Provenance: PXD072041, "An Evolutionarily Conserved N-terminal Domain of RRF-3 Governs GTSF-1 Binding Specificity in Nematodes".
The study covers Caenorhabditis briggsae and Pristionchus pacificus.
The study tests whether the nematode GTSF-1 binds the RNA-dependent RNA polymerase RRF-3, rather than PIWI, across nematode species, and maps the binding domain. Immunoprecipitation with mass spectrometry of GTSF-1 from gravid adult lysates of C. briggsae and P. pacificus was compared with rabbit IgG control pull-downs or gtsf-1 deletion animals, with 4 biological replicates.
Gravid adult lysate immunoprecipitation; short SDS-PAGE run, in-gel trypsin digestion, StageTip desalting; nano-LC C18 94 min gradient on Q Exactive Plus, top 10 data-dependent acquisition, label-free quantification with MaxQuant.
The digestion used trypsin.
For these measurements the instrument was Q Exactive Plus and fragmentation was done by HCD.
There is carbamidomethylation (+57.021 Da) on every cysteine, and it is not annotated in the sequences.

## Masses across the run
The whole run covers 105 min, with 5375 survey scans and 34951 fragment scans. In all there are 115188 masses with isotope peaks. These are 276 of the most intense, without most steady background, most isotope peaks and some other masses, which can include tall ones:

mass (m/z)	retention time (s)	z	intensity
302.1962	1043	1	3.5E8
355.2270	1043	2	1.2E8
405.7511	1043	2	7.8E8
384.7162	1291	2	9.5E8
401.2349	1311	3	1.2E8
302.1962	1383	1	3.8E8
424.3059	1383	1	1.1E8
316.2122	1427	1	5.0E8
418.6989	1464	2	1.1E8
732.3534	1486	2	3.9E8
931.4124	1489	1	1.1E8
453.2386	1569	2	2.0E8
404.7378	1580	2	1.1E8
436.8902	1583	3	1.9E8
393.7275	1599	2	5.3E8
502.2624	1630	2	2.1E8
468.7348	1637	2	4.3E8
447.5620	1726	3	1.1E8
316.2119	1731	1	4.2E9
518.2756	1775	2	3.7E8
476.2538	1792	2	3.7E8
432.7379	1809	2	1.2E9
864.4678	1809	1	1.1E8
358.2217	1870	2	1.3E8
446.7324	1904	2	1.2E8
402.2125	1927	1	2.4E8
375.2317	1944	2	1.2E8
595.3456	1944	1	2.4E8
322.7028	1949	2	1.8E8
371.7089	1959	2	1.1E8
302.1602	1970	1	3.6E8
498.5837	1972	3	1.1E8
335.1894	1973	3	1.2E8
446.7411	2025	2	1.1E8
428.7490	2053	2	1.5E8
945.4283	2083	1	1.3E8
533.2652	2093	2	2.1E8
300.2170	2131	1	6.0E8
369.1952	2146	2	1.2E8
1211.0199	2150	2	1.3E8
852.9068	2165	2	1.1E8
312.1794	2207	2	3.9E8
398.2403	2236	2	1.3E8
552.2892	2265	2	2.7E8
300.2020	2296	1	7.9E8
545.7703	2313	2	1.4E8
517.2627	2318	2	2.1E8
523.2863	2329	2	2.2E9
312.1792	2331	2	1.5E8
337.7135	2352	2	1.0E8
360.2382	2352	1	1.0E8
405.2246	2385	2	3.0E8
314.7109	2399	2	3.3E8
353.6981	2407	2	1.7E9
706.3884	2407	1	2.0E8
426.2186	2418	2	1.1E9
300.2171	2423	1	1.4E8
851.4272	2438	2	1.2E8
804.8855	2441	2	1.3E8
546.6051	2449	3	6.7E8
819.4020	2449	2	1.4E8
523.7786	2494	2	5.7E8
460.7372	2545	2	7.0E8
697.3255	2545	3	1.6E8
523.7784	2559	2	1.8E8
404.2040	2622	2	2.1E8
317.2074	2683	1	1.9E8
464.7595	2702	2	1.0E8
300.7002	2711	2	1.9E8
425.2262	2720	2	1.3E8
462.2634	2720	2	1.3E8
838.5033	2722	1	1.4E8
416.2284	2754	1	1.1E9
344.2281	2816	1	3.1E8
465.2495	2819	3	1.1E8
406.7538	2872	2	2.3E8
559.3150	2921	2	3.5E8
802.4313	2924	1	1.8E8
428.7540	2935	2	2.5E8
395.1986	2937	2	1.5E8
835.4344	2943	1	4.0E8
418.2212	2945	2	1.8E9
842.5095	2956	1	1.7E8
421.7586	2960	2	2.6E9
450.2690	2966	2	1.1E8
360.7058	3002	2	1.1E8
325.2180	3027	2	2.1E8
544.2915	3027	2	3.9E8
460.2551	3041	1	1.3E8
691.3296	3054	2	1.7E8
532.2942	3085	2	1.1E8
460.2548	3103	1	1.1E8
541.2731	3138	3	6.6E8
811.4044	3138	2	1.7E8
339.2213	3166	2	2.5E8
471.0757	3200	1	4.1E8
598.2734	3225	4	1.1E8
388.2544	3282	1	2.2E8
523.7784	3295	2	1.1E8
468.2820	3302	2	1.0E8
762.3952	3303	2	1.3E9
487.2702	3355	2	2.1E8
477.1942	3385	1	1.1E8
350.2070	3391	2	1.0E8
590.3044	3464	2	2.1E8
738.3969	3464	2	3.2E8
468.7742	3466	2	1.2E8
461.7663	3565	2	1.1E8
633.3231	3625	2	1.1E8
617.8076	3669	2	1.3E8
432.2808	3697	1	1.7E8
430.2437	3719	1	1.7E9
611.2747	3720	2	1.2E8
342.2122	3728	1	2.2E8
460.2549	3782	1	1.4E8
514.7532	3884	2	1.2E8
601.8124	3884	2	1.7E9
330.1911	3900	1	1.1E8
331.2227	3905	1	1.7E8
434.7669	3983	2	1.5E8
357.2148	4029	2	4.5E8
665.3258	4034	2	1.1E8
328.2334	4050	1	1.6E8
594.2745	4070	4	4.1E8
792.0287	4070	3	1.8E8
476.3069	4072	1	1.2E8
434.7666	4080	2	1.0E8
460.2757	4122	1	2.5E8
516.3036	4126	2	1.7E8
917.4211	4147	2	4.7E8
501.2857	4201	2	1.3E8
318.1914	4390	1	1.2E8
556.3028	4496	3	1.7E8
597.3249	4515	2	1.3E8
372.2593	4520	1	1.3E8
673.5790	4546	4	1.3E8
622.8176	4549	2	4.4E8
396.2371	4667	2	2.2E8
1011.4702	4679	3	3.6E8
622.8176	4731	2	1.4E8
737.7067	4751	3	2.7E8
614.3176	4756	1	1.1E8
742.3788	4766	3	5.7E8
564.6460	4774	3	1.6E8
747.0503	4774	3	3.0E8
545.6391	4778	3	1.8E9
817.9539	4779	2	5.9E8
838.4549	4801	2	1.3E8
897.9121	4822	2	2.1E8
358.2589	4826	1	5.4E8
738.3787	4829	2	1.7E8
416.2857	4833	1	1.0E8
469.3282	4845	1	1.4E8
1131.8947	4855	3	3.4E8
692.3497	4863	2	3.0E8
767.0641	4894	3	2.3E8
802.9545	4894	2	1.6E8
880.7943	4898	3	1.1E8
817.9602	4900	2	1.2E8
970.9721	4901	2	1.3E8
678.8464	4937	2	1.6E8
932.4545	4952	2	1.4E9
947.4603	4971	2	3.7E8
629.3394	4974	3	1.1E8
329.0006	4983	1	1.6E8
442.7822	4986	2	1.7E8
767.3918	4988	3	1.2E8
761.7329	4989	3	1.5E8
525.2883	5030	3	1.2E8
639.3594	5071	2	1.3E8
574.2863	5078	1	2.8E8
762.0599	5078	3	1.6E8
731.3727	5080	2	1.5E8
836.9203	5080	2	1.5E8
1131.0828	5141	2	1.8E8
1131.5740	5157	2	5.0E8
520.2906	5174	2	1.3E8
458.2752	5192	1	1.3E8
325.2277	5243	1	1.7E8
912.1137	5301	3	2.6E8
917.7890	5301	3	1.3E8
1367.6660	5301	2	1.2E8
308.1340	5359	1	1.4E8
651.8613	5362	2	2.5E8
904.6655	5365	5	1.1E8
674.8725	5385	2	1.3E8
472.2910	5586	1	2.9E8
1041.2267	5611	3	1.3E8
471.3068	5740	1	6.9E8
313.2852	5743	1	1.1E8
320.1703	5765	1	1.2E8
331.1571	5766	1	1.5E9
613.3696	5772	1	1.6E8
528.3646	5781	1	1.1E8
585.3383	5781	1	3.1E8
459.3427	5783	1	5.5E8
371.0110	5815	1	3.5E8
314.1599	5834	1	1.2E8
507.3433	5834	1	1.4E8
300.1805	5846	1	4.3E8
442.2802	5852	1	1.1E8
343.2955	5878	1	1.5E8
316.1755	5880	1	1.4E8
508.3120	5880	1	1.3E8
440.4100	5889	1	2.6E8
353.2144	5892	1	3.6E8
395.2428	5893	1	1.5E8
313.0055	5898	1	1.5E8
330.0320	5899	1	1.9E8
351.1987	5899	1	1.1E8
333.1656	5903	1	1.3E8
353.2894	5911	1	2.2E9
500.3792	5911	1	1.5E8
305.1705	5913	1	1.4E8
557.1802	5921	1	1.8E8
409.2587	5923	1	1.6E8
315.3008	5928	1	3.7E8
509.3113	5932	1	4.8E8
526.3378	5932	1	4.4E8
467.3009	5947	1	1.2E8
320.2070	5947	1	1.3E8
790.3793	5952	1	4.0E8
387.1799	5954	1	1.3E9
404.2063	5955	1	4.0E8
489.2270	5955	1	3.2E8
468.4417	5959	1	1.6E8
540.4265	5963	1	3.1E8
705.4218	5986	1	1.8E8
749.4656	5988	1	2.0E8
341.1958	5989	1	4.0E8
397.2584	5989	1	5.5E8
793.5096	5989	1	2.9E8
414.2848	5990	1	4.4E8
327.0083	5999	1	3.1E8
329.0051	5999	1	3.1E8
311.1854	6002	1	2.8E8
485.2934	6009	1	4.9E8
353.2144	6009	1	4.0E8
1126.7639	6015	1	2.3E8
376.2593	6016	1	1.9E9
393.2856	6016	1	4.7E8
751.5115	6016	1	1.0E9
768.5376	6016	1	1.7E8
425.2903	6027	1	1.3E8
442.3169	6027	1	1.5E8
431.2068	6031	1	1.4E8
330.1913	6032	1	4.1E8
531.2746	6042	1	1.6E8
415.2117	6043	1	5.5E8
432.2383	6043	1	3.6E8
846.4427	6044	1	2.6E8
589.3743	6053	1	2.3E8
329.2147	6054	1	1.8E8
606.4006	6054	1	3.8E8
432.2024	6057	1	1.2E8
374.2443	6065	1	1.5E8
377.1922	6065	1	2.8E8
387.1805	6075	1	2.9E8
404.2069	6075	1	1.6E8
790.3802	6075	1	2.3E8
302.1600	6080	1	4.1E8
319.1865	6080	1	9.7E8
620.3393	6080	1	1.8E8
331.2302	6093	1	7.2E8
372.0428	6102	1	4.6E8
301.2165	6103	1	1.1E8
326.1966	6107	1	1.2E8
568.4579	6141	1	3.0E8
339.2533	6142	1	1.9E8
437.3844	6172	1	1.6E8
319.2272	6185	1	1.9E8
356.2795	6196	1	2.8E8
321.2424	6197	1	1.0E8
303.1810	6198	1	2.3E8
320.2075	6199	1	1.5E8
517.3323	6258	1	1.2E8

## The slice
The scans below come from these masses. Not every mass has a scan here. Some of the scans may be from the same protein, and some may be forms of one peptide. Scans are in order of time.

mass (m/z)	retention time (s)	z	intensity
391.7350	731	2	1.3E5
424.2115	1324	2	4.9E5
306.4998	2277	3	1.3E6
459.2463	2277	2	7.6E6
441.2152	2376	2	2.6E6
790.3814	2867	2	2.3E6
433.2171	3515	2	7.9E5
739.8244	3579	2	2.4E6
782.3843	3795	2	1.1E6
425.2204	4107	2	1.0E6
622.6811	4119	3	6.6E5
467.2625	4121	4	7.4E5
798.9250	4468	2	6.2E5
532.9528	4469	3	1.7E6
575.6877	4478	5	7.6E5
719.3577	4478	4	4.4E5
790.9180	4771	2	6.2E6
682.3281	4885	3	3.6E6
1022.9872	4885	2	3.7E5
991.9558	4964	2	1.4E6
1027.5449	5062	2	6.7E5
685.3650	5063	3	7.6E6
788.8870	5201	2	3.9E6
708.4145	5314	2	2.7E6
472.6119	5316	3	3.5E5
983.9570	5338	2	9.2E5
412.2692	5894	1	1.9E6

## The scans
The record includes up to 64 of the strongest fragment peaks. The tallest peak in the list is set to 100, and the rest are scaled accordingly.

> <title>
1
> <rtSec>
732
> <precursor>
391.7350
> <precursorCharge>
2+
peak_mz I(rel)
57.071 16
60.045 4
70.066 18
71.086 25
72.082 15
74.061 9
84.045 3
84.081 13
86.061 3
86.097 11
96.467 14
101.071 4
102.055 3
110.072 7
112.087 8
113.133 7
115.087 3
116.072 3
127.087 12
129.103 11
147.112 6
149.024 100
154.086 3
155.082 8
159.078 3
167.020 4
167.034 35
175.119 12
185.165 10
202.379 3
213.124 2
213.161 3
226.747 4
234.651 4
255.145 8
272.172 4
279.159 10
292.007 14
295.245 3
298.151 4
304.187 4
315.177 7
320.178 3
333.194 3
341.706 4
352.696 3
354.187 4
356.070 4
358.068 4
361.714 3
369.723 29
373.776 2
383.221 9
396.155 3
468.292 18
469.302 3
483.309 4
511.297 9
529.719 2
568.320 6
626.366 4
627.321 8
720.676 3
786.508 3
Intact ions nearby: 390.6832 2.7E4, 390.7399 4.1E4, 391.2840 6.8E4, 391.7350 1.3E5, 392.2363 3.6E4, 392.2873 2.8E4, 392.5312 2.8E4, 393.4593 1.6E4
Identified fragments:
y1: 175.12
y2: 272.17
y4: 468.29
y4++: 234.65
b2: 159.08
b3: 315.18
b5: 511.30
y2-NH3: 255.15
y5-NH3++: 304.19
b3-NH3: 298.15
a1: 74.06
precursor-NH3++: 383.22
imm. P: 70.07
imm. V: 72.08
imm. R-NH3: 112.09
Ranked matches:
1. TGRPVPR (confidence 45%)
2. something else (confidence 55%)

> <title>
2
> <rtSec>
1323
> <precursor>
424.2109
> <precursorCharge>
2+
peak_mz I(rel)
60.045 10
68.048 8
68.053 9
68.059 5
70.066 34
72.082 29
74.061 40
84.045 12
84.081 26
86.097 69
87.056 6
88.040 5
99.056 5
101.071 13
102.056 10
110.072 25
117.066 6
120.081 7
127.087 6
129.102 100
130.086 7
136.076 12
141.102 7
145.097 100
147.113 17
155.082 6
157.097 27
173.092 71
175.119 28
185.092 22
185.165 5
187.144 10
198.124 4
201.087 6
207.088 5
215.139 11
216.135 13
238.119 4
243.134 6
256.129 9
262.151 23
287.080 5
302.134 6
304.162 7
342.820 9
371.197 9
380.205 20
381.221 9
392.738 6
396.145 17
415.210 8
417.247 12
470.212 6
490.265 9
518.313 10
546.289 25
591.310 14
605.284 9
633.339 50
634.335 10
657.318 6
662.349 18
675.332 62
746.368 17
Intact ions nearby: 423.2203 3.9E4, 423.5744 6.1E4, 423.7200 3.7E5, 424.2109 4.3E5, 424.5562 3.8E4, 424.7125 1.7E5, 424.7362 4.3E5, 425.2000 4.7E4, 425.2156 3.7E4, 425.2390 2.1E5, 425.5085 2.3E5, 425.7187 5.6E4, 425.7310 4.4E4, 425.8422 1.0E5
Identified fragments:
y1: 175.12
y2: 304.16
y3: 417.25
y4: 546.29
y5: 675.33
y6: 746.37
b2: 173.09
b3: 302.13
y5-H2O: 657.32
b2-H2O: 155.08
a1: 74.06
a2: 145.10
precursor-H2O++: 415.21
imm. E-H2O: 84.05
imm. L/I: 86.10
imm. E: 102.06
Ranked matches:
1. TAEELER (confidence 99%)

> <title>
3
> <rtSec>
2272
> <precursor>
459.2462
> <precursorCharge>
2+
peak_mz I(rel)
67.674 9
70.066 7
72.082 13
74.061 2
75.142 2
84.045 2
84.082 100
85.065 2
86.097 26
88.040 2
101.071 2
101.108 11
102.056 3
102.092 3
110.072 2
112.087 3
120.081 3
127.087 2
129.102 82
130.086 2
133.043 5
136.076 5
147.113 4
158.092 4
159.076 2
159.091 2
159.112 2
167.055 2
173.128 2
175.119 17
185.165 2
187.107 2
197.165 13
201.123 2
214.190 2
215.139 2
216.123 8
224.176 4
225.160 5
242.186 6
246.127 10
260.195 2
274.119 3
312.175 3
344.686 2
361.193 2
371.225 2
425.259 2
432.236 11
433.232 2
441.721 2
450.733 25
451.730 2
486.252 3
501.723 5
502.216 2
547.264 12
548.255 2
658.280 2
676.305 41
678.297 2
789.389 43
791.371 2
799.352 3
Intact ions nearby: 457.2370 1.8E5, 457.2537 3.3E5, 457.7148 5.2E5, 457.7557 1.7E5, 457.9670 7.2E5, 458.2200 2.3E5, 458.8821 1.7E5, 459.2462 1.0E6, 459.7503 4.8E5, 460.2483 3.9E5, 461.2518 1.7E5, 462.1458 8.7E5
Identified fragments:
y1: 175.12
y3: 432.24
y4: 547.26
y5: 676.31
y6: 789.39
b2: 242.19
b3: 371.23
b4: 486.25
y1-NH3: 158.09
b2-H2O: 224.18
b2-NH3: 225.16
a1: 101.11
a2: 214.19
precursor-NH3++: 450.73
imm. E-H2O: 84.05
imm. K-NH3: 84.08
imm. L/I: 86.10
imm. D: 88.04
imm. E: 102.06
imm. R-NH3: 112.09
imm. W: 159.09
Ranked matches:
1. KLEDAWR (confidence 99%)

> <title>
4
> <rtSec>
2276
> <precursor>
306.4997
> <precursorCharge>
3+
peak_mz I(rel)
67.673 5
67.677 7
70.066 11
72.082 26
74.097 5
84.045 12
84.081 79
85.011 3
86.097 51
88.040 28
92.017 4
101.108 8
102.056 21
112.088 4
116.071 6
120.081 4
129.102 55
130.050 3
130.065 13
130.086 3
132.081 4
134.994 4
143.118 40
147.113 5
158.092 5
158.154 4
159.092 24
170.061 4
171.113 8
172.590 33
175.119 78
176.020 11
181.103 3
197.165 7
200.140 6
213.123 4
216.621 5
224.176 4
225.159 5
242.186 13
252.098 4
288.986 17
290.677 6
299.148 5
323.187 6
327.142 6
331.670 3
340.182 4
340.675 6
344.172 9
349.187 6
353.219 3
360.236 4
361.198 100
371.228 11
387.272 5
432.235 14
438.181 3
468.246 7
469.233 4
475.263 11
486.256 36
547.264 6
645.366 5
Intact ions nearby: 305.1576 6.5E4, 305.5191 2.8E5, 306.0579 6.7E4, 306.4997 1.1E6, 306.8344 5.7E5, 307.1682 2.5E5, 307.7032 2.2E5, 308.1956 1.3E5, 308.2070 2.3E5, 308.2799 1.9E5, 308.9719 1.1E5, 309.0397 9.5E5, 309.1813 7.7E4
The same neutral mass as scan 3, in a different charge state and at about the same time. The peaks in common include that scan's b2, b3, b4, y1, y3 and y4.
Identified fragments:
y1: 175.12
y2: 361.20
y2++: 181.10
y3: 432.24
y3++: 216.62
y4: 547.26
b2: 242.19
b3: 371.23
b4: 486.26
y1-NH3: 158.09
y2-NH3: 344.17
y2-NH3++: 172.59
b2-H2O: 224.18
b2-NH3: 225.16
b3-H2O: 353.22
b4-H2O: 468.25
b4-NH3: 469.23
a1: 101.11
imm. E-H2O: 84.05
imm. K-NH3: 84.08
imm. L/I: 86.10
imm. D: 88.04
imm. E: 102.06
imm. R-NH3: 112.09
imm. W: 159.09
Ranked matches:
1. KLEDAWR (confidence 99%)

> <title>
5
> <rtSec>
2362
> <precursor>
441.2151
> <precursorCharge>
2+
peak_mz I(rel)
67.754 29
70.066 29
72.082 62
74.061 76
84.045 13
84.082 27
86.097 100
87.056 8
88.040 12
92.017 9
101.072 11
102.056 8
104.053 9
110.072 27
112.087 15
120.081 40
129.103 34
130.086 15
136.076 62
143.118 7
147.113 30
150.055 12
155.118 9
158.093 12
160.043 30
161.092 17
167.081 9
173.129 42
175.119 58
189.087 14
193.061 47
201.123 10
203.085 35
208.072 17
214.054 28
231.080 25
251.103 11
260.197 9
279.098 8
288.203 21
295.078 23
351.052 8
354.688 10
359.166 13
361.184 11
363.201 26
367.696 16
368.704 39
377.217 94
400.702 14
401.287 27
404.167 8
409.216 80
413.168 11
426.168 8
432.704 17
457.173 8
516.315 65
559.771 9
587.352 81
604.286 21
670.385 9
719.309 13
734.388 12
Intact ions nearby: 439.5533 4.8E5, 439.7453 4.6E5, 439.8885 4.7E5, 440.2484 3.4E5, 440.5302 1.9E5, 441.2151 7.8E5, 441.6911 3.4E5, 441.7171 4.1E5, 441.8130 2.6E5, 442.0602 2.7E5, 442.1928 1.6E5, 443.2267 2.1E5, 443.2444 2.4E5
Identified fragments:
y1: 175.12
y2: 288.20
y3: 401.29
y4: 516.32
y5: 587.35
y6: 734.39
y6++: 367.70
b2: 295.08
y1-NH3: 158.09
y6-CH4SO: 670.39
b2-CH4SO: 231.08
precursor-CH4SO++: 409.22
precursor-NH3++: 432.70
imm. L/I: 86.10
imm. D: 88.04
imm. M: 104.05
imm. R-NH3: 112.09
Ranked matches:
1. M(ox)M(ox)ADLLR (confidence 99%)

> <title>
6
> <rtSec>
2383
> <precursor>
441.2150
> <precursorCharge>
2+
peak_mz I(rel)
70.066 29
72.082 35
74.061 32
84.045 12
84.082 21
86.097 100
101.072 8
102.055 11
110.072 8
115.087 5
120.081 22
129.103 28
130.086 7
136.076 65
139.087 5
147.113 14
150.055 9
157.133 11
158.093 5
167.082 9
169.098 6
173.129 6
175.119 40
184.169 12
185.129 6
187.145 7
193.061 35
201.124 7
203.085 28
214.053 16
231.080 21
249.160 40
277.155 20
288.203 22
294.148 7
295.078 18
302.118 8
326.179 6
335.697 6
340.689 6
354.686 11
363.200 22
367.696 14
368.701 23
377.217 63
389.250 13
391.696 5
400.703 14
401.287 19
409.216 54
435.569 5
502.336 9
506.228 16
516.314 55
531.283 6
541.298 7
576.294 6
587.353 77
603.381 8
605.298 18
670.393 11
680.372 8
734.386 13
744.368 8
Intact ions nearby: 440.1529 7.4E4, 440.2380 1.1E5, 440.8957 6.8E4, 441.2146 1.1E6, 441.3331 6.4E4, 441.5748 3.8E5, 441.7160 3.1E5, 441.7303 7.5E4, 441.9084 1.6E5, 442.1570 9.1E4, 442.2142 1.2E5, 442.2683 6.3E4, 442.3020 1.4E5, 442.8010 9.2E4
Same precursor as scan 5 and at about the same time. Shared peaks include scan 5's b2, y1, y2, y3, y4, y5, y6 and y6++.
Identified fragments:
y1: 175.12
y2: 288.20
y3: 401.29
y4: 516.31
y5: 587.35
y6: 734.39
y6++: 367.70
b2: 295.08
y1-NH3: 158.09
y6-CH4SO: 670.39
y6-CH4SO++: 335.70
b2-CH4SO: 231.08
b3-CH4SO: 302.12
precursor-CH4SO++: 409.22
imm. L/I: 86.10
Ranked matches:
1. M(ox)M(ox)ADLLR (confidence 99%)

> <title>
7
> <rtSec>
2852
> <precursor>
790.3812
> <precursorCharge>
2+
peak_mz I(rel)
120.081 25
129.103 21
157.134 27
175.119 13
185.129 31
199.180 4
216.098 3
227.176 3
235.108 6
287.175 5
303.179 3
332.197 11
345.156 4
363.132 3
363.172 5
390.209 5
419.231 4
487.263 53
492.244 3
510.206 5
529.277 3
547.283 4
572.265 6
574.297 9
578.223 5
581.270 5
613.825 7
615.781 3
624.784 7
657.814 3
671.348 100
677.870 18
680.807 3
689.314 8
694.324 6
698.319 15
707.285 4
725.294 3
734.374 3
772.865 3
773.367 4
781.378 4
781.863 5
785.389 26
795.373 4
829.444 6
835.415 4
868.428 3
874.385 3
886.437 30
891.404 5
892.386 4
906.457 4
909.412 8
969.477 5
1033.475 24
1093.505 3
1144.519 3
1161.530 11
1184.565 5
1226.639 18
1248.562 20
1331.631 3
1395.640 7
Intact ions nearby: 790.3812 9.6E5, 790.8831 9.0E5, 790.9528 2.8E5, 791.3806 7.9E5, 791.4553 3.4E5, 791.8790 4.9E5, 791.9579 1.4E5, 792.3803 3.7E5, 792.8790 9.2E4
Identified fragments:
y1: 175.12
y2: 303.18
y3: 390.21
y4: 487.26
y5: 574.30
y6: 671.35
y7: 785.39
y8: 886.44
y9: 1033.48
y10: 1161.53
y10++: 581.27
y11: 1248.56
y11++: 624.78
y12: 1395.64
y12++: 698.32
b2: 185.13
b3: 332.20
b4: 419.23
b5: 547.28
b6: 694.32
b7: 795.37
b8: 909.41
b10: 1093.51
y8-H2O: 868.43
y9-CH4SO: 969.48
y10-NH3: 1144.52
y10-H2O++: 572.27
y11-CH4SO: 1184.57
y11-H2O++: 615.78
y12-CH4SO: 1331.63
y12-H2O++: 689.31
b5-H2O: 529.28
b8-H2O: 891.40
b8-NH3: 892.39
a2: 157.13
precursor-H2O++: 781.38
precursor-NH3++: 781.86
SQ internal: 216.10
FS internal: 235.11
SQM(ox) internal: 363.13
FSQM(ox) internal: 510.21
imm. F: 120.08
Ranked matches:
1. AIFSQM(ox)TNPSPSQR (confidence 99%)

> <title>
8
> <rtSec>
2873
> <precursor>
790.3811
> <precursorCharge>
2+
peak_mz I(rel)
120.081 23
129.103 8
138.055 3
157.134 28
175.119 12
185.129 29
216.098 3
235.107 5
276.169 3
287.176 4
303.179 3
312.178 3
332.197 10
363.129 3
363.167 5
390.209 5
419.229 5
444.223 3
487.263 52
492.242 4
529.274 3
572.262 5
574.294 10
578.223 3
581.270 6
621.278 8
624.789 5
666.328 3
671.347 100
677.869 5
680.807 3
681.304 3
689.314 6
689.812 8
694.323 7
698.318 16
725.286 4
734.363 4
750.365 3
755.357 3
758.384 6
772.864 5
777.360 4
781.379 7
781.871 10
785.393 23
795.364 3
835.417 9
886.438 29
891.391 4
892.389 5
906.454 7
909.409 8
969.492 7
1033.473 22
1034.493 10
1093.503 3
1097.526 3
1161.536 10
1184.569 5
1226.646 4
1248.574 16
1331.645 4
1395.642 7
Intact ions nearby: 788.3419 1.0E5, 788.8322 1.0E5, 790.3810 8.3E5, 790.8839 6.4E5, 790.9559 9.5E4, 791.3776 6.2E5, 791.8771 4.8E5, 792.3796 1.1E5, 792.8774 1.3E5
The same precursor as scan 7 and at about the same time. Shared peaks include scan 7's y8, y9, y10, y10++, y11, y11++, y12 and y12++.
Identified fragments:
y1: 175.12
y2: 303.18
y3: 390.21
y4: 487.26
y5: 574.29
y6: 671.35
y7: 785.39
y8: 886.44
y9: 1033.47
y10: 1161.54
y10++: 581.27
y11: 1248.57
y11++: 624.79
y12: 1395.64
y12++: 698.32
b2: 185.13
b3: 332.20
b4: 419.23
b6: 694.32
b7: 795.36
b8: 909.41
b10: 1093.50
y10-H2O++: 572.26
y11-CH4SO: 1184.57
y12-H2O++: 689.31
y12-NH3++: 689.81
b5-H2O: 529.27
b7-H2O: 777.36
b8-NH3: 892.39
a2: 157.13
a6: 666.33
precursor-CH4SO++: 758.38
precursor-H2O++: 781.38
precursor-NH3++: 781.87
SQ internal: 216.10
FS internal: 235.11
FSQ internal: 363.17
imm. F: 120.08
Ranked matches:
1. AIFSQM(ox)TNPSPSQR (confidence 99%)

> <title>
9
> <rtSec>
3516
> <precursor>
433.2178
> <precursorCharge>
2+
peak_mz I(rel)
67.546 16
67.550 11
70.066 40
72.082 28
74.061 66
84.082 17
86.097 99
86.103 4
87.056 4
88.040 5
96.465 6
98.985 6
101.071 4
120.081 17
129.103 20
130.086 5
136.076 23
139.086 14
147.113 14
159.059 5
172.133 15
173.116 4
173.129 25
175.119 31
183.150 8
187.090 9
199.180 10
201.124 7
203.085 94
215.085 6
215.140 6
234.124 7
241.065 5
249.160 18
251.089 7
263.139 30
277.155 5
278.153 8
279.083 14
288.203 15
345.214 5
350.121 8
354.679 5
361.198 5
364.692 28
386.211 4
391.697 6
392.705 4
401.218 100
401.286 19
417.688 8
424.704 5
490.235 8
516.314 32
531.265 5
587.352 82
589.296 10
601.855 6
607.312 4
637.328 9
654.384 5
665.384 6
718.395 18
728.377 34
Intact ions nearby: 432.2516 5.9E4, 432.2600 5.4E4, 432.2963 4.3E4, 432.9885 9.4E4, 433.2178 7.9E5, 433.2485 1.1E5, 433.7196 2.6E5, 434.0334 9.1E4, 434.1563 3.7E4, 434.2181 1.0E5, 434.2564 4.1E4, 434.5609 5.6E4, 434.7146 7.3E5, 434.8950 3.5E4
Against scan 6, this peptide measures about 15.99 Da lighter. The peaks in common include scan 6's y1, y2, y3, y4 and y5. Shifted by that mass: that scan's b2 to 279.08, y6 to 718.40.
Identified fragments:
y1: 175.12
y2: 288.20
y3: 401.29
y4: 516.31
y5: 587.35
y6: 718.40
b2: 279.08
b3: 350.12
b2-CH4SO: 215.09
a2: 251.09
precursor-CH4SO++: 401.22
precursor-NH3++: 424.70
imm. L/I: 86.10
imm. D: 88.04
Ranked matches:
1. M(ox)MADLLR (confidence 95%)

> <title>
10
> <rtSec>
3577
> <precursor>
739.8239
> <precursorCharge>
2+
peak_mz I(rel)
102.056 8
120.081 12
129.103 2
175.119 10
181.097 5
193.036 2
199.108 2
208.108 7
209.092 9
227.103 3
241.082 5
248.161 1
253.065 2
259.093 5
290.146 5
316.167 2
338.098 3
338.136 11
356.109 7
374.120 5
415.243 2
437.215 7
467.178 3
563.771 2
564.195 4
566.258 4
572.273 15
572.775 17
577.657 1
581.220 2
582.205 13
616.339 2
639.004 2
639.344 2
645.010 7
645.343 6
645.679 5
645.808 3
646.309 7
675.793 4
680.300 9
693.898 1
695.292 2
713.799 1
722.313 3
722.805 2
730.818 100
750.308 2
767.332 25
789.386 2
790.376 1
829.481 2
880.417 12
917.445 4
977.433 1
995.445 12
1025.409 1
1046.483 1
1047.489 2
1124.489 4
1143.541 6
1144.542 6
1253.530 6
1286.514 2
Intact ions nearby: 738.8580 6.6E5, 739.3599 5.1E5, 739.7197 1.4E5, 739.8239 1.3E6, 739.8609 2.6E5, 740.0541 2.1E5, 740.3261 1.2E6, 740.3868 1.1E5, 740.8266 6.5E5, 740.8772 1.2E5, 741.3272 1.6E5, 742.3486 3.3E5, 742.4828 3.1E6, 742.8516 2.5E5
Identified fragments:
y1: 175.12
y2: 290.15
y3: 437.22
y4: 566.26
y5: 680.30
y6: 767.33
y7: 880.42
y8: 995.45
y9: 1124.49
y10: 1253.53
y11++: 675.79
y6-NH3: 750.31
y8-H2O: 977.43
b2-H2O: 208.11
b2-NH3: 209.09
b3-NH3: 338.14
b4-NH3: 467.18
b5-H2O: 581.22
b5-NH3: 582.21
b6-NH3: 695.29
b9-NH3: 1025.41
b11-H2O: 1286.51
precursor-H2O++: 730.82
PE-CO internal: 199.11
PE internal: 227.10
EE-H2O internal: 241.08
EE internal: 259.09
EED-H2O internal: 356.11
EED internal: 374.12
imm. E: 102.06
imm. F: 120.08
Ranked matches:
1. QPEEDLSNEFDR (confidence 99%)
Probably mixed in: VSFPEGASNNDLAR (2+), giving y7 789.39, y9 917.45, y10 1046.48, y11 1143.54

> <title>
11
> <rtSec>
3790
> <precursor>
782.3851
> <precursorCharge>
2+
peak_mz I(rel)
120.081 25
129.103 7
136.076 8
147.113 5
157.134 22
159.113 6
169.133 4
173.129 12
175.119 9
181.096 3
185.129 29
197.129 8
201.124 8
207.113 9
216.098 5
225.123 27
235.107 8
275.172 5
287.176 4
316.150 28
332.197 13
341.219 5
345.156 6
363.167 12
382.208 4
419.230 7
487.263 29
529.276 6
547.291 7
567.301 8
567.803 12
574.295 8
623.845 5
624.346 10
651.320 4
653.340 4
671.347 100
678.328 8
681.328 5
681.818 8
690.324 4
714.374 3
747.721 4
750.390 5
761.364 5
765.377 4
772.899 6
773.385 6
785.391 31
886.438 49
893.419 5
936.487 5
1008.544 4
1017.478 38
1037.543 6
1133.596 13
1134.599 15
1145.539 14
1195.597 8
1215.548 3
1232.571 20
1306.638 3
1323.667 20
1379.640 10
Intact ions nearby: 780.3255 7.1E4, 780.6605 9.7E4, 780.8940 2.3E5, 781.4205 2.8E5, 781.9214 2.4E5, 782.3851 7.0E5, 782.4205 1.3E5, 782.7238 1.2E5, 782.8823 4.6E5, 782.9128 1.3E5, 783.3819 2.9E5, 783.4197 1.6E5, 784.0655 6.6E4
Against scan 8, this peptide measures about 15.99 Da lighter. The peaks in common include that scan's b3, b4, y1, y4, y5, y6, y7 and y8. Moved by the same mass: that scan's b6 to 678.33, b8 to 893.42, y9 to 1017.48, y10 to 1145.54, y11 to 1232.57.
Identified fragments:
y1: 175.12
y4: 487.26
y5: 574.30
y6: 671.35
y7: 785.39
y8: 886.44
y9: 1017.48
y10: 1145.54
y11: 1232.57
y12: 1379.64
y12++: 690.32
b2: 185.13
b3: 332.20
b4: 419.23
b5: 547.29
b6: 678.33
b8: 893.42
y6-H2O: 653.34
y11-NH3: 1215.55
b5-H2O: 529.28
b7-H2O: 761.36
a2: 157.13
precursor-H2O++: 773.39
FS-CO internal: 207.11
SQ internal: 216.10
FS internal: 235.11
FSQ-H2O internal: 345.16
FSQ internal: 363.17
imm. F: 120.08
Ranked matches:
1. AIFSQMTNPSPSQR (confidence 99%)

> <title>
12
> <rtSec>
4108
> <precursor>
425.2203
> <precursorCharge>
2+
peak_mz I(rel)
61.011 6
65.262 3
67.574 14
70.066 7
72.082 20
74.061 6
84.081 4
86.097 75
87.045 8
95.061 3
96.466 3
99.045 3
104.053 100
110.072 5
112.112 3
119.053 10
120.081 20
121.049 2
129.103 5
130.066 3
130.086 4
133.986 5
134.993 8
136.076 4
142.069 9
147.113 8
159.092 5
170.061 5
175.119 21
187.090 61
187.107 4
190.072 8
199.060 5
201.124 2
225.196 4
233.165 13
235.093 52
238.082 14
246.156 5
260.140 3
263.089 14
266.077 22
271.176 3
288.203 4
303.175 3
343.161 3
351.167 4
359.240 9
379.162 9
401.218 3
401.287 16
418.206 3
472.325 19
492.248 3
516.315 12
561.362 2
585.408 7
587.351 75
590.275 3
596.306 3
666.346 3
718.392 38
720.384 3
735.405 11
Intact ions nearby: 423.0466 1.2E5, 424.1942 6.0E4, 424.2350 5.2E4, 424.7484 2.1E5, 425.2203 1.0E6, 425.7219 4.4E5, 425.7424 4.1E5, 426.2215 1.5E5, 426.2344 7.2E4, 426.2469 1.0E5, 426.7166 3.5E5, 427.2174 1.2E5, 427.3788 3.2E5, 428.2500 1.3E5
Compared with scan 9, the neutral mass is about 16.00 Da lighter. Shared peaks include scan 9's y1, y2, y3, y4, y5 and y6. Moved by the same mass: that scan's b2 to 263.09.
Identified fragments:
y1: 175.12
y2: 288.20
y3: 401.29
y4: 516.32
y5: 587.35
y6: 718.39
b2: 263.09
y2-NH3: 271.18
a2: 235.09
imm. L/I: 86.10
imm. M: 104.05
Ranked matches:
1. MMADLLR (confidence 99%)

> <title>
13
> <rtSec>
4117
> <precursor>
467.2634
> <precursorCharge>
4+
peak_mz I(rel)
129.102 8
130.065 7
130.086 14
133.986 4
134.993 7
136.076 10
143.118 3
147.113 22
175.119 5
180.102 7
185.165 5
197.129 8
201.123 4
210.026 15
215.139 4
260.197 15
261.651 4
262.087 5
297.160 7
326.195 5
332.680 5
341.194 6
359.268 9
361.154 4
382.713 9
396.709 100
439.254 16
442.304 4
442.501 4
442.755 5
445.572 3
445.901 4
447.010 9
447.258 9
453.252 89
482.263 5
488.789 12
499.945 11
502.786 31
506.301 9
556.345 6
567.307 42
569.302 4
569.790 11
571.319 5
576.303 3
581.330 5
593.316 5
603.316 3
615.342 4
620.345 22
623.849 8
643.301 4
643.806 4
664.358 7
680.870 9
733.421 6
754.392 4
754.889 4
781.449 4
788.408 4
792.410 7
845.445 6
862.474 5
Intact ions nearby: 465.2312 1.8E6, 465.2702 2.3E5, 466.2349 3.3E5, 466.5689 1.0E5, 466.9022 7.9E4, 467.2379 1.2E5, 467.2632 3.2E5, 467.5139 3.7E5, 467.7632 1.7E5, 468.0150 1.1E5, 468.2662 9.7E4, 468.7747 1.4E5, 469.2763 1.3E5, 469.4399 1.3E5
Identified fragments:
y1: 147.11
y2: 260.20
y3: 359.27
y4: 506.30
y5: 620.35
y6: 733.42
y7: 862.47
b5: 593.32
b5++: 297.16
b6: 664.36
b6++: 332.68
b7: 792.41
b7++: 396.71
b8++: 453.25
b9++: 502.79
b10++: 567.31
b11++: 623.85
b12++: 680.87
b13++: 754.39
y1-H2O: 129.10
y1-NH3: 130.09
y4-CH4SO: 442.30
y5-CH4SO: 556.35
y5-NH3: 603.32
y7-NH3: 845.45
b11-NH3++: 615.34
NM(ox) internal: 262.09
NM(ox)V internal: 361.15
b13++ iso1: 754.89
Ranked matches:
1. LRGEHAQLVELNM(ox)VLK (confidence 99%)

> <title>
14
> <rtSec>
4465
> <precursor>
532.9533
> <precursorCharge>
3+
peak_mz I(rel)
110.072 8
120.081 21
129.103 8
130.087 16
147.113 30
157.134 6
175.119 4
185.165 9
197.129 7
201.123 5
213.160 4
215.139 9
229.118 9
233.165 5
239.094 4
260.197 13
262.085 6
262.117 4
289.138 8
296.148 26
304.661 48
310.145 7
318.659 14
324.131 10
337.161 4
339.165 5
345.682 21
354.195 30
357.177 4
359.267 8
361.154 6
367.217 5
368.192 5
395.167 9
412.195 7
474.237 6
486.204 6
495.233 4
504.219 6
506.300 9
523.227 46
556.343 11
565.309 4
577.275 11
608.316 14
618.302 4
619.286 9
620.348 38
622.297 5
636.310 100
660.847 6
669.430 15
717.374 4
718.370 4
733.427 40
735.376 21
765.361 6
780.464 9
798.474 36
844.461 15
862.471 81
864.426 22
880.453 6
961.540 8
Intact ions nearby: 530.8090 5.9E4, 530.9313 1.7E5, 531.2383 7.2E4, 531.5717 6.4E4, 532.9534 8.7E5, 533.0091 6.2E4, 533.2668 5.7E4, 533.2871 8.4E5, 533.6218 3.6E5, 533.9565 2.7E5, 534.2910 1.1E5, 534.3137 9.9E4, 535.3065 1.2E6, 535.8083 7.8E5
Relative to scan 13, this peptide measures about 269.19 Da lighter. The peaks in common include that scan's y1, y2, y3, y4, y5, y6 and y7. Shifted by that mass, divided by the ion's charge: scan 13's b5 to 324.13 (b3 here), b6 to 395.17 (b4 here), b7 to 523.23 (b5 here), b7++ to 262.12 (b5++ here), b8++ to 318.66 (b6++ here).
Identified fragments:
y1: 147.11
y2: 260.20
y3: 359.27
y4: 506.30
y5: 620.35
y6: 733.43
y6++: 367.22
y7: 862.47
y8: 961.54
b3: 324.13
b4: 395.17
b5: 523.23
b5++: 262.12
b6: 636.31
b6++: 318.66
b7: 735.38
b7++: 368.19
b8: 864.43
y1-H2O: 129.10
y1-NH3: 130.09
y5-CH4SO: 556.34
y6-CH4SO: 669.43
y7-CH4SO: 798.47
y7-H2O: 844.46
b6-H2O: 618.30
b6-NH3: 619.29
b6-NH3++: 310.15
b7-H2O: 717.37
a5: 495.23
a6: 608.32
LV-CO internal: 185.17
VE-CO internal: 201.12
LV internal: 213.16
VE internal: 229.12
NM(ox) internal: 262.09
HAQ internal: 337.16
ELN-H2O internal: 339.17
ELN internal: 357.18
NM(ox)V internal: 361.15
LNM(ox)V internal: 474.24
imm. H: 110.07
Ranked matches:
1. GEHAQLVELNM(ox)VLK (confidence 99%)

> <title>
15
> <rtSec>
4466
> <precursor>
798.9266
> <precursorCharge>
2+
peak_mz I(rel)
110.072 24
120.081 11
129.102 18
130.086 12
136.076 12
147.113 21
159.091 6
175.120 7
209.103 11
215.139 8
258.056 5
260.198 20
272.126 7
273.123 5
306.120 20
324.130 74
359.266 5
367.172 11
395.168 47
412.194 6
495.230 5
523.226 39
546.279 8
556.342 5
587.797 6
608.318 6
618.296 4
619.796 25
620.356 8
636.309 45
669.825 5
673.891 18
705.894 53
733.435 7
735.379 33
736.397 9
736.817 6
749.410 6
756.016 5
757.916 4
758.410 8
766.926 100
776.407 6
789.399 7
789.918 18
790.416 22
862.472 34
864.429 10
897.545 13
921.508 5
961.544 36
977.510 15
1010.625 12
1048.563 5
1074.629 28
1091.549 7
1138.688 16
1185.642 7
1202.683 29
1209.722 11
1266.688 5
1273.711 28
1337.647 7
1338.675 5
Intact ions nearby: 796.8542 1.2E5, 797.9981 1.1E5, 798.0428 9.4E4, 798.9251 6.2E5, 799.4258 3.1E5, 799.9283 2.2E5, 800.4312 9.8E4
The same neutral mass as scan 14, in a different charge state and at about the same time. Recurring here: scan 14's b7, b8, y1, y2, y3, y6, y7 and y8.
Identified fragments:
y1: 147.11
y2: 260.20
y3: 359.27
y6: 733.44
y7: 862.47
y8: 961.54
y9: 1074.63
y10: 1202.68
y11: 1273.71
y12++: 705.89
b3: 324.13
b4: 395.17
b5: 523.23
b6: 636.31
b7: 735.38
b8: 864.43
b9: 977.51
b10: 1091.55
b10++: 546.28
b11++: 619.80
b12: 1337.65
y1-H2O: 129.10
y1-NH3: 130.09
y5-CH4SO: 556.34
y8-CH4SO: 897.55
y9-CH4SO: 1010.63
y10-CH4SO: 1138.69
y11-CH4SO: 1209.72
y12-CH4SO++: 673.89
b3-H2O: 306.12
b6-H2O: 618.30
a4: 367.17
a5: 495.23
a6: 608.32
precursor-CH4SO++: 766.93
precursor-H2O++: 789.92
precursor-NH3++: 790.42
HA internal: 209.10
imm. H: 110.07
Ranked matches:
1. GEHAQLVELNM(ox)VLK (confidence 99%)

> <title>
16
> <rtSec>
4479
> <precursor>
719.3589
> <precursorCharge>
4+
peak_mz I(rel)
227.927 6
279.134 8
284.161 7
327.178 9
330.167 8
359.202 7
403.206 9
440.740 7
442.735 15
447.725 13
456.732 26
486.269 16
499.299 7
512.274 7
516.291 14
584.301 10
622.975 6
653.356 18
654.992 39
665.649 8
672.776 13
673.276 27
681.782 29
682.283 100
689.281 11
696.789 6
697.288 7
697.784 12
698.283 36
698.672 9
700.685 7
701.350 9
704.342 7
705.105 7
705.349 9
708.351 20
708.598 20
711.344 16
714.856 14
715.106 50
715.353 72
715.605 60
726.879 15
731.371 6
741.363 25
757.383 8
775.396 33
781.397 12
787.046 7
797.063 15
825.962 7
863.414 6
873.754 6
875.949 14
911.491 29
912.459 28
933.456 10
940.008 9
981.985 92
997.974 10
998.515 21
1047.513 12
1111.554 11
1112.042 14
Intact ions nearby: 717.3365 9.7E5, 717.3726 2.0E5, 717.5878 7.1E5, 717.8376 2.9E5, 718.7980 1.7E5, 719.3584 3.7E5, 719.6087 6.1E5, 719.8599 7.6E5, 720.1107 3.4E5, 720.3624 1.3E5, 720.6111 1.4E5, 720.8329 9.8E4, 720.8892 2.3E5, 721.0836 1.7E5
Identified fragments:
y3: 403.21
y4: 516.29
y5: 653.36
y5++: 327.18
y6: 781.40
y7++: 440.74
y14++: 875.95
y14+++: 584.30
y16++: 981.99
y16+++: 654.99
y17+++: 700.69
y20+++: 797.06
b4: 486.27
b7: 775.40
b8: 912.46
b8++: 456.73
b16++: 933.46
b17++: 997.97
b17+++: 665.65
b18++: 1047.51
b18+++: 698.67
b19++: 1111.55
b19+++: 741.36
b20+++: 787.05
b7-H2O: 757.38
b8-H2O++: 447.73
precursor-H2O++++: 714.86
precursor-NH3++++: 715.11
LDT internal: 330.17
precursor-NH3++++ iso1: 715.35
precursor-NH3++++ iso2: 715.61
Ranked matches:
1. TRLDTSTHPDVDRLEEEVQHLNNR (confidence 90%)

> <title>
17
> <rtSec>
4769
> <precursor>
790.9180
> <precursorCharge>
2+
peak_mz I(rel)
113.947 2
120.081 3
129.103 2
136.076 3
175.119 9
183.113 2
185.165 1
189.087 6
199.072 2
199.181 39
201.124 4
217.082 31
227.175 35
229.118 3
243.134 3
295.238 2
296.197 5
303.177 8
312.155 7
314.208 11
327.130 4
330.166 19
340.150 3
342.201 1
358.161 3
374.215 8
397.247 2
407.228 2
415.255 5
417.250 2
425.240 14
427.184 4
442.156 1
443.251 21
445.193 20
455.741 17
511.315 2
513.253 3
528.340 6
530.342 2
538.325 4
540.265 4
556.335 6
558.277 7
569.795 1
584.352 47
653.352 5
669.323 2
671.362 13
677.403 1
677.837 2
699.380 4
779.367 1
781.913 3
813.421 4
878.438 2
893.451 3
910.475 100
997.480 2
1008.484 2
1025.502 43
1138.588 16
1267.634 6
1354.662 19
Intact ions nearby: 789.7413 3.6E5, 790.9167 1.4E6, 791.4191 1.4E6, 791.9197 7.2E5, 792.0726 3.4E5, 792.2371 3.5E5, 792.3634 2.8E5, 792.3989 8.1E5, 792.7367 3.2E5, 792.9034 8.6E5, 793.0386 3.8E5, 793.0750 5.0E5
Identified fragments:
y1: 175.12
y2: 303.18
y3: 374.22
y5: 584.35
y6: 699.38
y7: 813.42
y8: 910.48
y8++: 455.74
y9: 1025.50
y9++: 513.25
y10: 1138.59
y10++: 569.80
y11: 1267.63
y12: 1354.66
y12++: 677.84
b2: 227.18
b3: 314.21
b4: 443.25
b5: 556.34
b6: 671.36
b9: 997.48
y8-NH3: 893.45
y9-NH3: 1008.48
y12-NH3++: 669.32
b3-H2O: 296.20
b4-H2O: 425.24
b5-H2O: 538.33
b6-H2O: 653.35
a2: 199.18
a4: 415.26
a5: 528.34
precursor-H2O++: 781.91
LS-H2O internal: 183.11
SE-CO internal: 189.09
SE-H2O internal: 199.07
LS internal: 201.12
SE internal: 217.08
LD internal: 229.12
EL internal: 243.13
LSE-H2O internal: 312.16
DPN internal: 327.13
LSE internal: 330.17
ELD-H2O internal: 340.15
ELD internal: 358.16
DPND internal: 442.16
SELD internal: 445.19
Ranked matches:
1. LLSELDPNDPLAQR (confidence 99%)

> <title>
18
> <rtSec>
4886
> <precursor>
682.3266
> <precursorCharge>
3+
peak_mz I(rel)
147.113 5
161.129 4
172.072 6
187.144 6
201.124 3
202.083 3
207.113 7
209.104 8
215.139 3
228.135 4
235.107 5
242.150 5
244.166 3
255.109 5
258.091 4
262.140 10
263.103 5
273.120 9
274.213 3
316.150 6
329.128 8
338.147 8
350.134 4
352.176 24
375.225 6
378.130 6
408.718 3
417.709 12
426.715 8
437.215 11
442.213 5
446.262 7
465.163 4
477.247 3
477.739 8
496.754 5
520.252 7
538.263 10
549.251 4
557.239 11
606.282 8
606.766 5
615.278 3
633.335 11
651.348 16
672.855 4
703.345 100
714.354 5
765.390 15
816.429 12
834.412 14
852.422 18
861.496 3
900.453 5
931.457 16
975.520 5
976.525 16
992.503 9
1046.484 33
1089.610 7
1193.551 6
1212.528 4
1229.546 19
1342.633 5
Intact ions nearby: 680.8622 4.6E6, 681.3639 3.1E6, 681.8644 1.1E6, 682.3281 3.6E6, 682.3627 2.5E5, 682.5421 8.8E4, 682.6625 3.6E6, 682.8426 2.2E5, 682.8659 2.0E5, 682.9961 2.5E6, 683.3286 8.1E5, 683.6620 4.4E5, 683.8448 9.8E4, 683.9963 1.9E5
Identified fragments:
y1: 147.11
y2: 262.14
y3: 375.23
y4: 446.26
y6: 703.35
y6++: 352.18
y7: 816.43
y7++: 408.72
y8: 931.46
y9: 1046.48
y10: 1193.55
b2: 209.10
b3: 338.15
b4: 437.22
b5: 538.26
b6: 651.35
b7: 765.39
b8: 852.42
b8++: 426.72
b11: 1229.55
b11++: 615.28
b12: 1342.63
b5-H2O: 520.25
b6-H2O: 633.34
b8-H2O: 834.41
b8-H2O++: 417.71
b10-NH3++: 549.25
b11-NH3: 1212.53
b11-NH3++: 606.77
TL-CO internal: 187.14
VT internal: 201.12
NS internal: 202.08
SF-CO internal: 207.11
TL internal: 215.14
LN internal: 228.14
SF internal: 235.11
PC internal: 258.09
FD internal: 263.10
PCA internal: 329.13
SFD internal: 350.13
FDD internal: 378.13
LPCA internal: 442.21
SFDD internal: 465.16
PCALD internal: 557.24
Ranked matches:
1. AHEVTLNSFDDLPCALDK (confidence 99%)

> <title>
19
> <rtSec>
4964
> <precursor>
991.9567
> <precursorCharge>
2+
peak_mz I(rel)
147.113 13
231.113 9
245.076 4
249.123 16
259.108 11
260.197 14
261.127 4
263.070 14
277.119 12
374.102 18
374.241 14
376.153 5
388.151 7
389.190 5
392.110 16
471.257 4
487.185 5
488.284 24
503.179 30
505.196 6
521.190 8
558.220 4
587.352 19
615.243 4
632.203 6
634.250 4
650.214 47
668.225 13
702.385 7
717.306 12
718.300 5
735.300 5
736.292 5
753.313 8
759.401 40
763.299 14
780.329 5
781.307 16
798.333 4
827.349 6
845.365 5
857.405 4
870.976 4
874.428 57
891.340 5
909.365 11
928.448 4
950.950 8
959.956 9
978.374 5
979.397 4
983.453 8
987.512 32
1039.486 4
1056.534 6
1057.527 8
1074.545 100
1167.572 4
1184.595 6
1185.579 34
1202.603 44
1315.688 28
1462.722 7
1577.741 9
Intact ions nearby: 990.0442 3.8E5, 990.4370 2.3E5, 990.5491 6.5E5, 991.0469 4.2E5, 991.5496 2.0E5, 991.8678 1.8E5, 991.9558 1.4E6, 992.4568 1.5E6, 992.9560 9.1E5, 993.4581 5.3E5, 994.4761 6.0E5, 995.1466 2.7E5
Identified fragments:
y1: 147.11
y2: 260.20
y3: 374.24
y4: 488.28
y5: 587.35
y6: 702.39
y7: 759.40
y8: 874.43
y9: 987.51
y10: 1074.55
y11: 1202.60
y12: 1315.69
y13: 1462.72
y14: 1577.74
b2: 277.12
b4: 521.19
b5: 668.23
b6: 781.31
b7: 909.37
y4-NH3: 471.26
y8-NH3: 857.41
y10-H2O: 1056.53
y10-NH3: 1057.53
y11-H2O: 1184.60
y11-NH3: 1185.58
b2-H2O: 259.11
b3-H2O: 388.15
b4-H2O: 503.18
b5-H2O: 650.21
b6-CH4SO: 717.31
b6-H2O: 763.30
b7-CH4SO: 845.37
a2: 249.12
a6: 753.31
precursor-CH4SO++: 959.96
ED internal: 245.08
M(ox)L internal: 261.13
DM(ox) internal: 263.07
EDM(ox)-H2O internal: 374.10
DM(ox)L internal: 376.15
EDM(ox) internal: 392.11
EDM(ox)L internal: 505.20
Ranked matches:
1. EFEDM(ox)LQSLDGDVNNLK (confidence 99%)

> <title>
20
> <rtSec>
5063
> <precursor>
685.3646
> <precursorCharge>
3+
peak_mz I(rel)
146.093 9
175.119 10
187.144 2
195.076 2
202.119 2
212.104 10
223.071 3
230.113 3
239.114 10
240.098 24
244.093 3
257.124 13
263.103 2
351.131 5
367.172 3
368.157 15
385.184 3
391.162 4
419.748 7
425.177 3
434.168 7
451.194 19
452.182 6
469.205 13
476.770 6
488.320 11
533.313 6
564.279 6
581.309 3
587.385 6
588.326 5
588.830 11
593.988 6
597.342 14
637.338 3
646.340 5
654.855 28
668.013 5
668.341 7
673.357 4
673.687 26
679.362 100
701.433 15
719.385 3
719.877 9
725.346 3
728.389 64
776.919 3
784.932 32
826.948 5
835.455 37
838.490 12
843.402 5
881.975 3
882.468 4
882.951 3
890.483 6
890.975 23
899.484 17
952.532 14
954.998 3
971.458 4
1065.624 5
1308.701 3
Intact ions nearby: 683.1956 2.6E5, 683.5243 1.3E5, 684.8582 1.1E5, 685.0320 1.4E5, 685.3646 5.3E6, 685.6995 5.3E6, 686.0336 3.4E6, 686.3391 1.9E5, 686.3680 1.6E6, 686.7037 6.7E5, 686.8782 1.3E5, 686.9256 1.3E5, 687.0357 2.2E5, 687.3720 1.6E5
Identified fragments:
y1: 175.12
y4: 488.32
y5: 587.39
y6: 701.43
y7: 838.49
y7++: 419.75
y8: 952.53
y8++: 476.77
y9: 1065.62
y9++: 533.31
y10++: 597.34
y11: 1308.70
y11++: 654.86
y12++: 728.39
y13++: 784.93
y14++: 835.46
y15++: 899.48
b2: 257.12
b3: 385.18
y10-NH3++: 588.83
y11-NH3++: 646.34
y12-H2O++: 719.39
y12-NH3++: 719.88
y14-NH3++: 826.95
y15-H2O++: 890.48
y15-NH3++: 890.98
y16-NH3++: 955.00
b2-H2O: 239.11
b2-NH3: 240.10
b3-H2O: 367.17
b3-NH3: 368.16
b4-NH3: 469.21
b5-H2O: 581.31
b7-H2O: 843.40
b8-H2O: 971.46
b12-H2O++: 725.35
precursor-H2O+++: 679.36
QT-CO internal: 202.12
QT-H2O internal: 212.10
QT internal: 230.11
DQ internal: 244.09
FD internal: 263.10
FDQ internal: 391.16
Ranked matches:
1. QQQTLFDQLNHNVSLLR (confidence 99%)

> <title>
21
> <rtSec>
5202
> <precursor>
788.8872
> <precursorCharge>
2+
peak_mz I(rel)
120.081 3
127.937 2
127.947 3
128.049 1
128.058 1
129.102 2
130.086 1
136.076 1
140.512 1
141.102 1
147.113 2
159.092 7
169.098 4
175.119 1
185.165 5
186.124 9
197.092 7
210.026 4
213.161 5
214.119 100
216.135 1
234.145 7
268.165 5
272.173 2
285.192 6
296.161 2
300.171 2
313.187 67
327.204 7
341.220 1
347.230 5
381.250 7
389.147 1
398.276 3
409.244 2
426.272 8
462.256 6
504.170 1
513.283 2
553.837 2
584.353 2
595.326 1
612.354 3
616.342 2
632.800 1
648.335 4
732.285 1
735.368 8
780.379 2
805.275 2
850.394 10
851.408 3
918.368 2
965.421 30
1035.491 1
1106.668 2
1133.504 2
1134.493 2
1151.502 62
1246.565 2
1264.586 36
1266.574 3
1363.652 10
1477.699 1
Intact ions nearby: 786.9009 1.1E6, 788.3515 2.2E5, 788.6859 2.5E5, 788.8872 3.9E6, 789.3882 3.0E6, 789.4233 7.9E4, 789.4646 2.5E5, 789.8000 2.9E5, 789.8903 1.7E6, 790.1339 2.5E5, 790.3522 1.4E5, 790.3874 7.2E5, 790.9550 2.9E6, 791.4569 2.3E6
Identified fragments:
y1: 147.11
y2: 234.15
y3: 347.23
y4: 462.26
y5: 648.34
y6: 735.37
y7: 850.39
y8: 965.42
y9: 1151.50
y10: 1264.59
y10++: 632.80
y11: 1363.65
y12: 1477.70
b2: 214.12
b3: 313.19
b4: 426.27
b5: 612.35
y1-H2O: 129.10
y1-NH3: 130.09
y2-H2O: 216.14
y10-H2O: 1246.57
b2-NH3: 197.09
b3-NH3: 296.16
b4-NH3: 409.24
b5-NH3: 595.33
a2: 186.12
a3: 285.19
a4: 398.28
a5: 584.35
precursor-NH3++: 780.38
VL-CO internal: 185.17
VL internal: 213.16
LW internal: 300.17
NVL internal: 327.20
DSW internal: 389.15
WDDS internal: 504.17
NVLW internal: 513.28
imm. W: 159.09
Ranked matches:
1. VNVLWDDSWDLSK (confidence 99%)

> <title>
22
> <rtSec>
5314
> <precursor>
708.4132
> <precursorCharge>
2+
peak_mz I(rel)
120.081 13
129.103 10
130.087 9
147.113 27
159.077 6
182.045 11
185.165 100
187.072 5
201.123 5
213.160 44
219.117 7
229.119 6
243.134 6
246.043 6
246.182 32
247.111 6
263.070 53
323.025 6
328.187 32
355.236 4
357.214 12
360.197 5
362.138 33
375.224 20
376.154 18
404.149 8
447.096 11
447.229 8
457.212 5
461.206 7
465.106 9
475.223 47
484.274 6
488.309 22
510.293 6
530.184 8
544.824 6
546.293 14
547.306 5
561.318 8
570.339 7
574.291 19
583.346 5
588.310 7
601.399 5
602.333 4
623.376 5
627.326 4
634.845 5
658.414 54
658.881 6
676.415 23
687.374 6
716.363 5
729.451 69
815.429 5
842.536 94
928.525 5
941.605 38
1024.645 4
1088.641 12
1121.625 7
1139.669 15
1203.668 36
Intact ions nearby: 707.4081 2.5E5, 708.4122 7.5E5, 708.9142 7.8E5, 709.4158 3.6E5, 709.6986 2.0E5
Identified fragments:
y1: 147.11
y2: 246.18
y3: 375.22
y4: 488.31
y5: 601.40
y6: 658.41
y7: 729.45
y8: 842.54
y9: 941.61
y10: 1088.64
y10++: 544.82
y11: 1203.67
y11++: 602.33
y12++: 658.88
b2: 213.16
b3: 328.19
b4: 475.22
b5: 574.29
b6: 687.37
b8: 815.43
b9: 928.53
y1-H2O: 129.10
y1-NH3: 130.09
y3-H2O: 357.21
y10-CH4SO: 1024.65
y11-CH4SO: 1139.67
y11-CH4SO++: 570.34
b4-H2O: 457.21
b5-CH4SO: 510.29
b6-CH4SO: 623.38
a2: 185.17
a4: 447.23
a5: 546.29
precursor-CH4SO++: 676.42
LD-CO internal: 201.12
M(ox)V-CO internal: 219.12
LD internal: 229.12
IE internal: 243.13
M(ox)V internal: 247.11
DM(ox) internal: 263.07
LAGI internal: 355.24
M(ox)VL internal: 360.20
DM(ox)V internal: 362.14
LDM(ox) internal: 376.15
Ranked matches:
1. VLDM(ox)VLAGIIEVK (confidence 99%)

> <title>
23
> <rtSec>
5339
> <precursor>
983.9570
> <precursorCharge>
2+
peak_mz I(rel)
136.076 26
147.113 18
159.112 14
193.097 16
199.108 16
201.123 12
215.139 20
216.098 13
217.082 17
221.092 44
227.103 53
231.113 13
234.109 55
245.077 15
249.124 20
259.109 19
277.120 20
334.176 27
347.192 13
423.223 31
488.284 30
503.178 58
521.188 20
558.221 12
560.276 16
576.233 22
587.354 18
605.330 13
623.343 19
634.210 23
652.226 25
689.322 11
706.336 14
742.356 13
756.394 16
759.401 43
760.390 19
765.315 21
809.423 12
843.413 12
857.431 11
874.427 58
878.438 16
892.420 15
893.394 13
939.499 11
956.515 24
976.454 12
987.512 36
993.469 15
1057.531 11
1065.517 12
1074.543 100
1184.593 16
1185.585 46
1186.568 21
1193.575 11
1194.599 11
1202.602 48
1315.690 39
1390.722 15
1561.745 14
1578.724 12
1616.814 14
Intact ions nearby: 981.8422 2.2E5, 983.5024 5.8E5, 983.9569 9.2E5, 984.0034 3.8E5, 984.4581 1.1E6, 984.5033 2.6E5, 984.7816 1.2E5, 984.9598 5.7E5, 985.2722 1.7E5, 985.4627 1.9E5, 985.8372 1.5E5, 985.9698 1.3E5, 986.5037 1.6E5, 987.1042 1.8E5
Against scan 19, this peptide measures about 16.00 Da lighter. The peaks in common include that scan's y4, y5, y7, y8, y9, y10, y11 and y12. Shifted by that mass: scan 19's b5 to 652.23, b6 to 765.32, y14 to 1561.75.
Identified fragments:
y1: 147.11
y4: 488.28
y5: 587.35
y7: 759.40
y8: 874.43
y9: 987.51
y10: 1074.54
y11: 1202.60
y12: 1315.69
y14: 1561.75
b2: 277.12
b4: 521.19
b5: 652.23
b6: 765.32
y11-H2O: 1184.59
y11-NH3: 1185.59
b2-H2O: 259.11
b4-H2O: 503.18
a2: 249.12
SL internal: 201.12
QS internal: 216.10
ED-CO internal: 217.08
ED internal: 245.08
Ranked matches:
1. EFEDMLQSLDGDVNNLK (confidence 99%)

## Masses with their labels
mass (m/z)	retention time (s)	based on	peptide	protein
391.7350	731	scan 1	TGRPVPR (only a guess)	Vab-10 (A0A2A6BT21), if the peptide is right
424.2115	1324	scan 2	TAEELER	Vab-10 (A0A2A6BT21)
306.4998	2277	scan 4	KLEDAWR	Vab-10 (A0A2A6BT21)
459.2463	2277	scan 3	KLEDAWR	Vab-10 (A0A2A6BT21)
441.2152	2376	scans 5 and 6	M(ox)M(ox)ADLLR	Vab-10 (A0A2A6BT21)
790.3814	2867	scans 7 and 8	AIFSQM(ox)TNPSPSQR	Vab-10 (A0A2A6BT21)
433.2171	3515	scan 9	M(ox)MADLLR	Vab-10 (A0A2A6BT21)
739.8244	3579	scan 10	QPEEDLSNEFDR	Vab-10 (A0A2A6BT21)
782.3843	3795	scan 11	AIFSQMTNPSPSQR	Vab-10 (A0A2A6BT21)
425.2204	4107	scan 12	MMADLLR	Vab-10 (A0A2A6BT21)
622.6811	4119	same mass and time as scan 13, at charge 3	LRGEHAQLVELNM(ox)VLK	Vab-10 (A0A2A6BT21)
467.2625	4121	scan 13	LRGEHAQLVELNM(ox)VLK	Vab-10 (A0A2A6BT21)
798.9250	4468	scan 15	GEHAQLVELNM(ox)VLK	Vab-10 (A0A2A6BT21)
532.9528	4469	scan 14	GEHAQLVELNM(ox)VLK	Vab-10 (A0A2A6BT21)
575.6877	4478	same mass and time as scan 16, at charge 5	TRLDTSTHPDVDRLEEEVQHLNNR	Vab-10 (A0A2A6BT21)
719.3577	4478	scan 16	TRLDTSTHPDVDRLEEEVQHLNNR	Vab-10 (A0A2A6BT21)
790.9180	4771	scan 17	LLSELDPNDPLAQR	Vab-10 (A0A2A6BT21)
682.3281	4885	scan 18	AHEVTLNSFDDLPCALDK	Vab-10 (A0A2A6BT21)
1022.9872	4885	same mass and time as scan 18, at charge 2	AHEVTLNSFDDLPCALDK	Vab-10 (A0A2A6BT21)
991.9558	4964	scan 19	EFEDM(ox)LQSLDGDVNNLK	Vab-10 (A0A2A6BT21)
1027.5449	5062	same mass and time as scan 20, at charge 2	QQQTLFDQLNHNVSLLR	Vab-10 (A0A2A6BT21)
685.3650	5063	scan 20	QQQTLFDQLNHNVSLLR	Vab-10 (A0A2A6BT21)
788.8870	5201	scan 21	VNVLWDDSWDLSK	Vab-10 (A0A2A6BT21)
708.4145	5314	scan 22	VLDM(ox)VLAGIIEVK	Vab-10 (A0A2A6BT21)
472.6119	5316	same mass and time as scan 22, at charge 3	VLDM(ox)VLAGIIEVK	Vab-10 (A0A2A6BT21)
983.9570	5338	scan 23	EFEDMLQSLDGDVNNLK	Vab-10 (A0A2A6BT21)
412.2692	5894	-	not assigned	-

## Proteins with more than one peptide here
- Scans 2, 3, 4, 5, 6, 7, 8, 9, 10, 11, 12, 13, 14, 15, 16, 17, 18, 19, 20, 21, 22 and 23: 14 peptides of Vab-10 (WBGene00097822, A0A2A6BT21, Pristionchus pacificus). These scans cover residues 1543-1556, 1578-1603, 1616-1622, 1629-1659, 1665-1677, 1685-1697, 1702-1752 and 1758-1781 of its 7585 residues. Scan 1 may belong here too.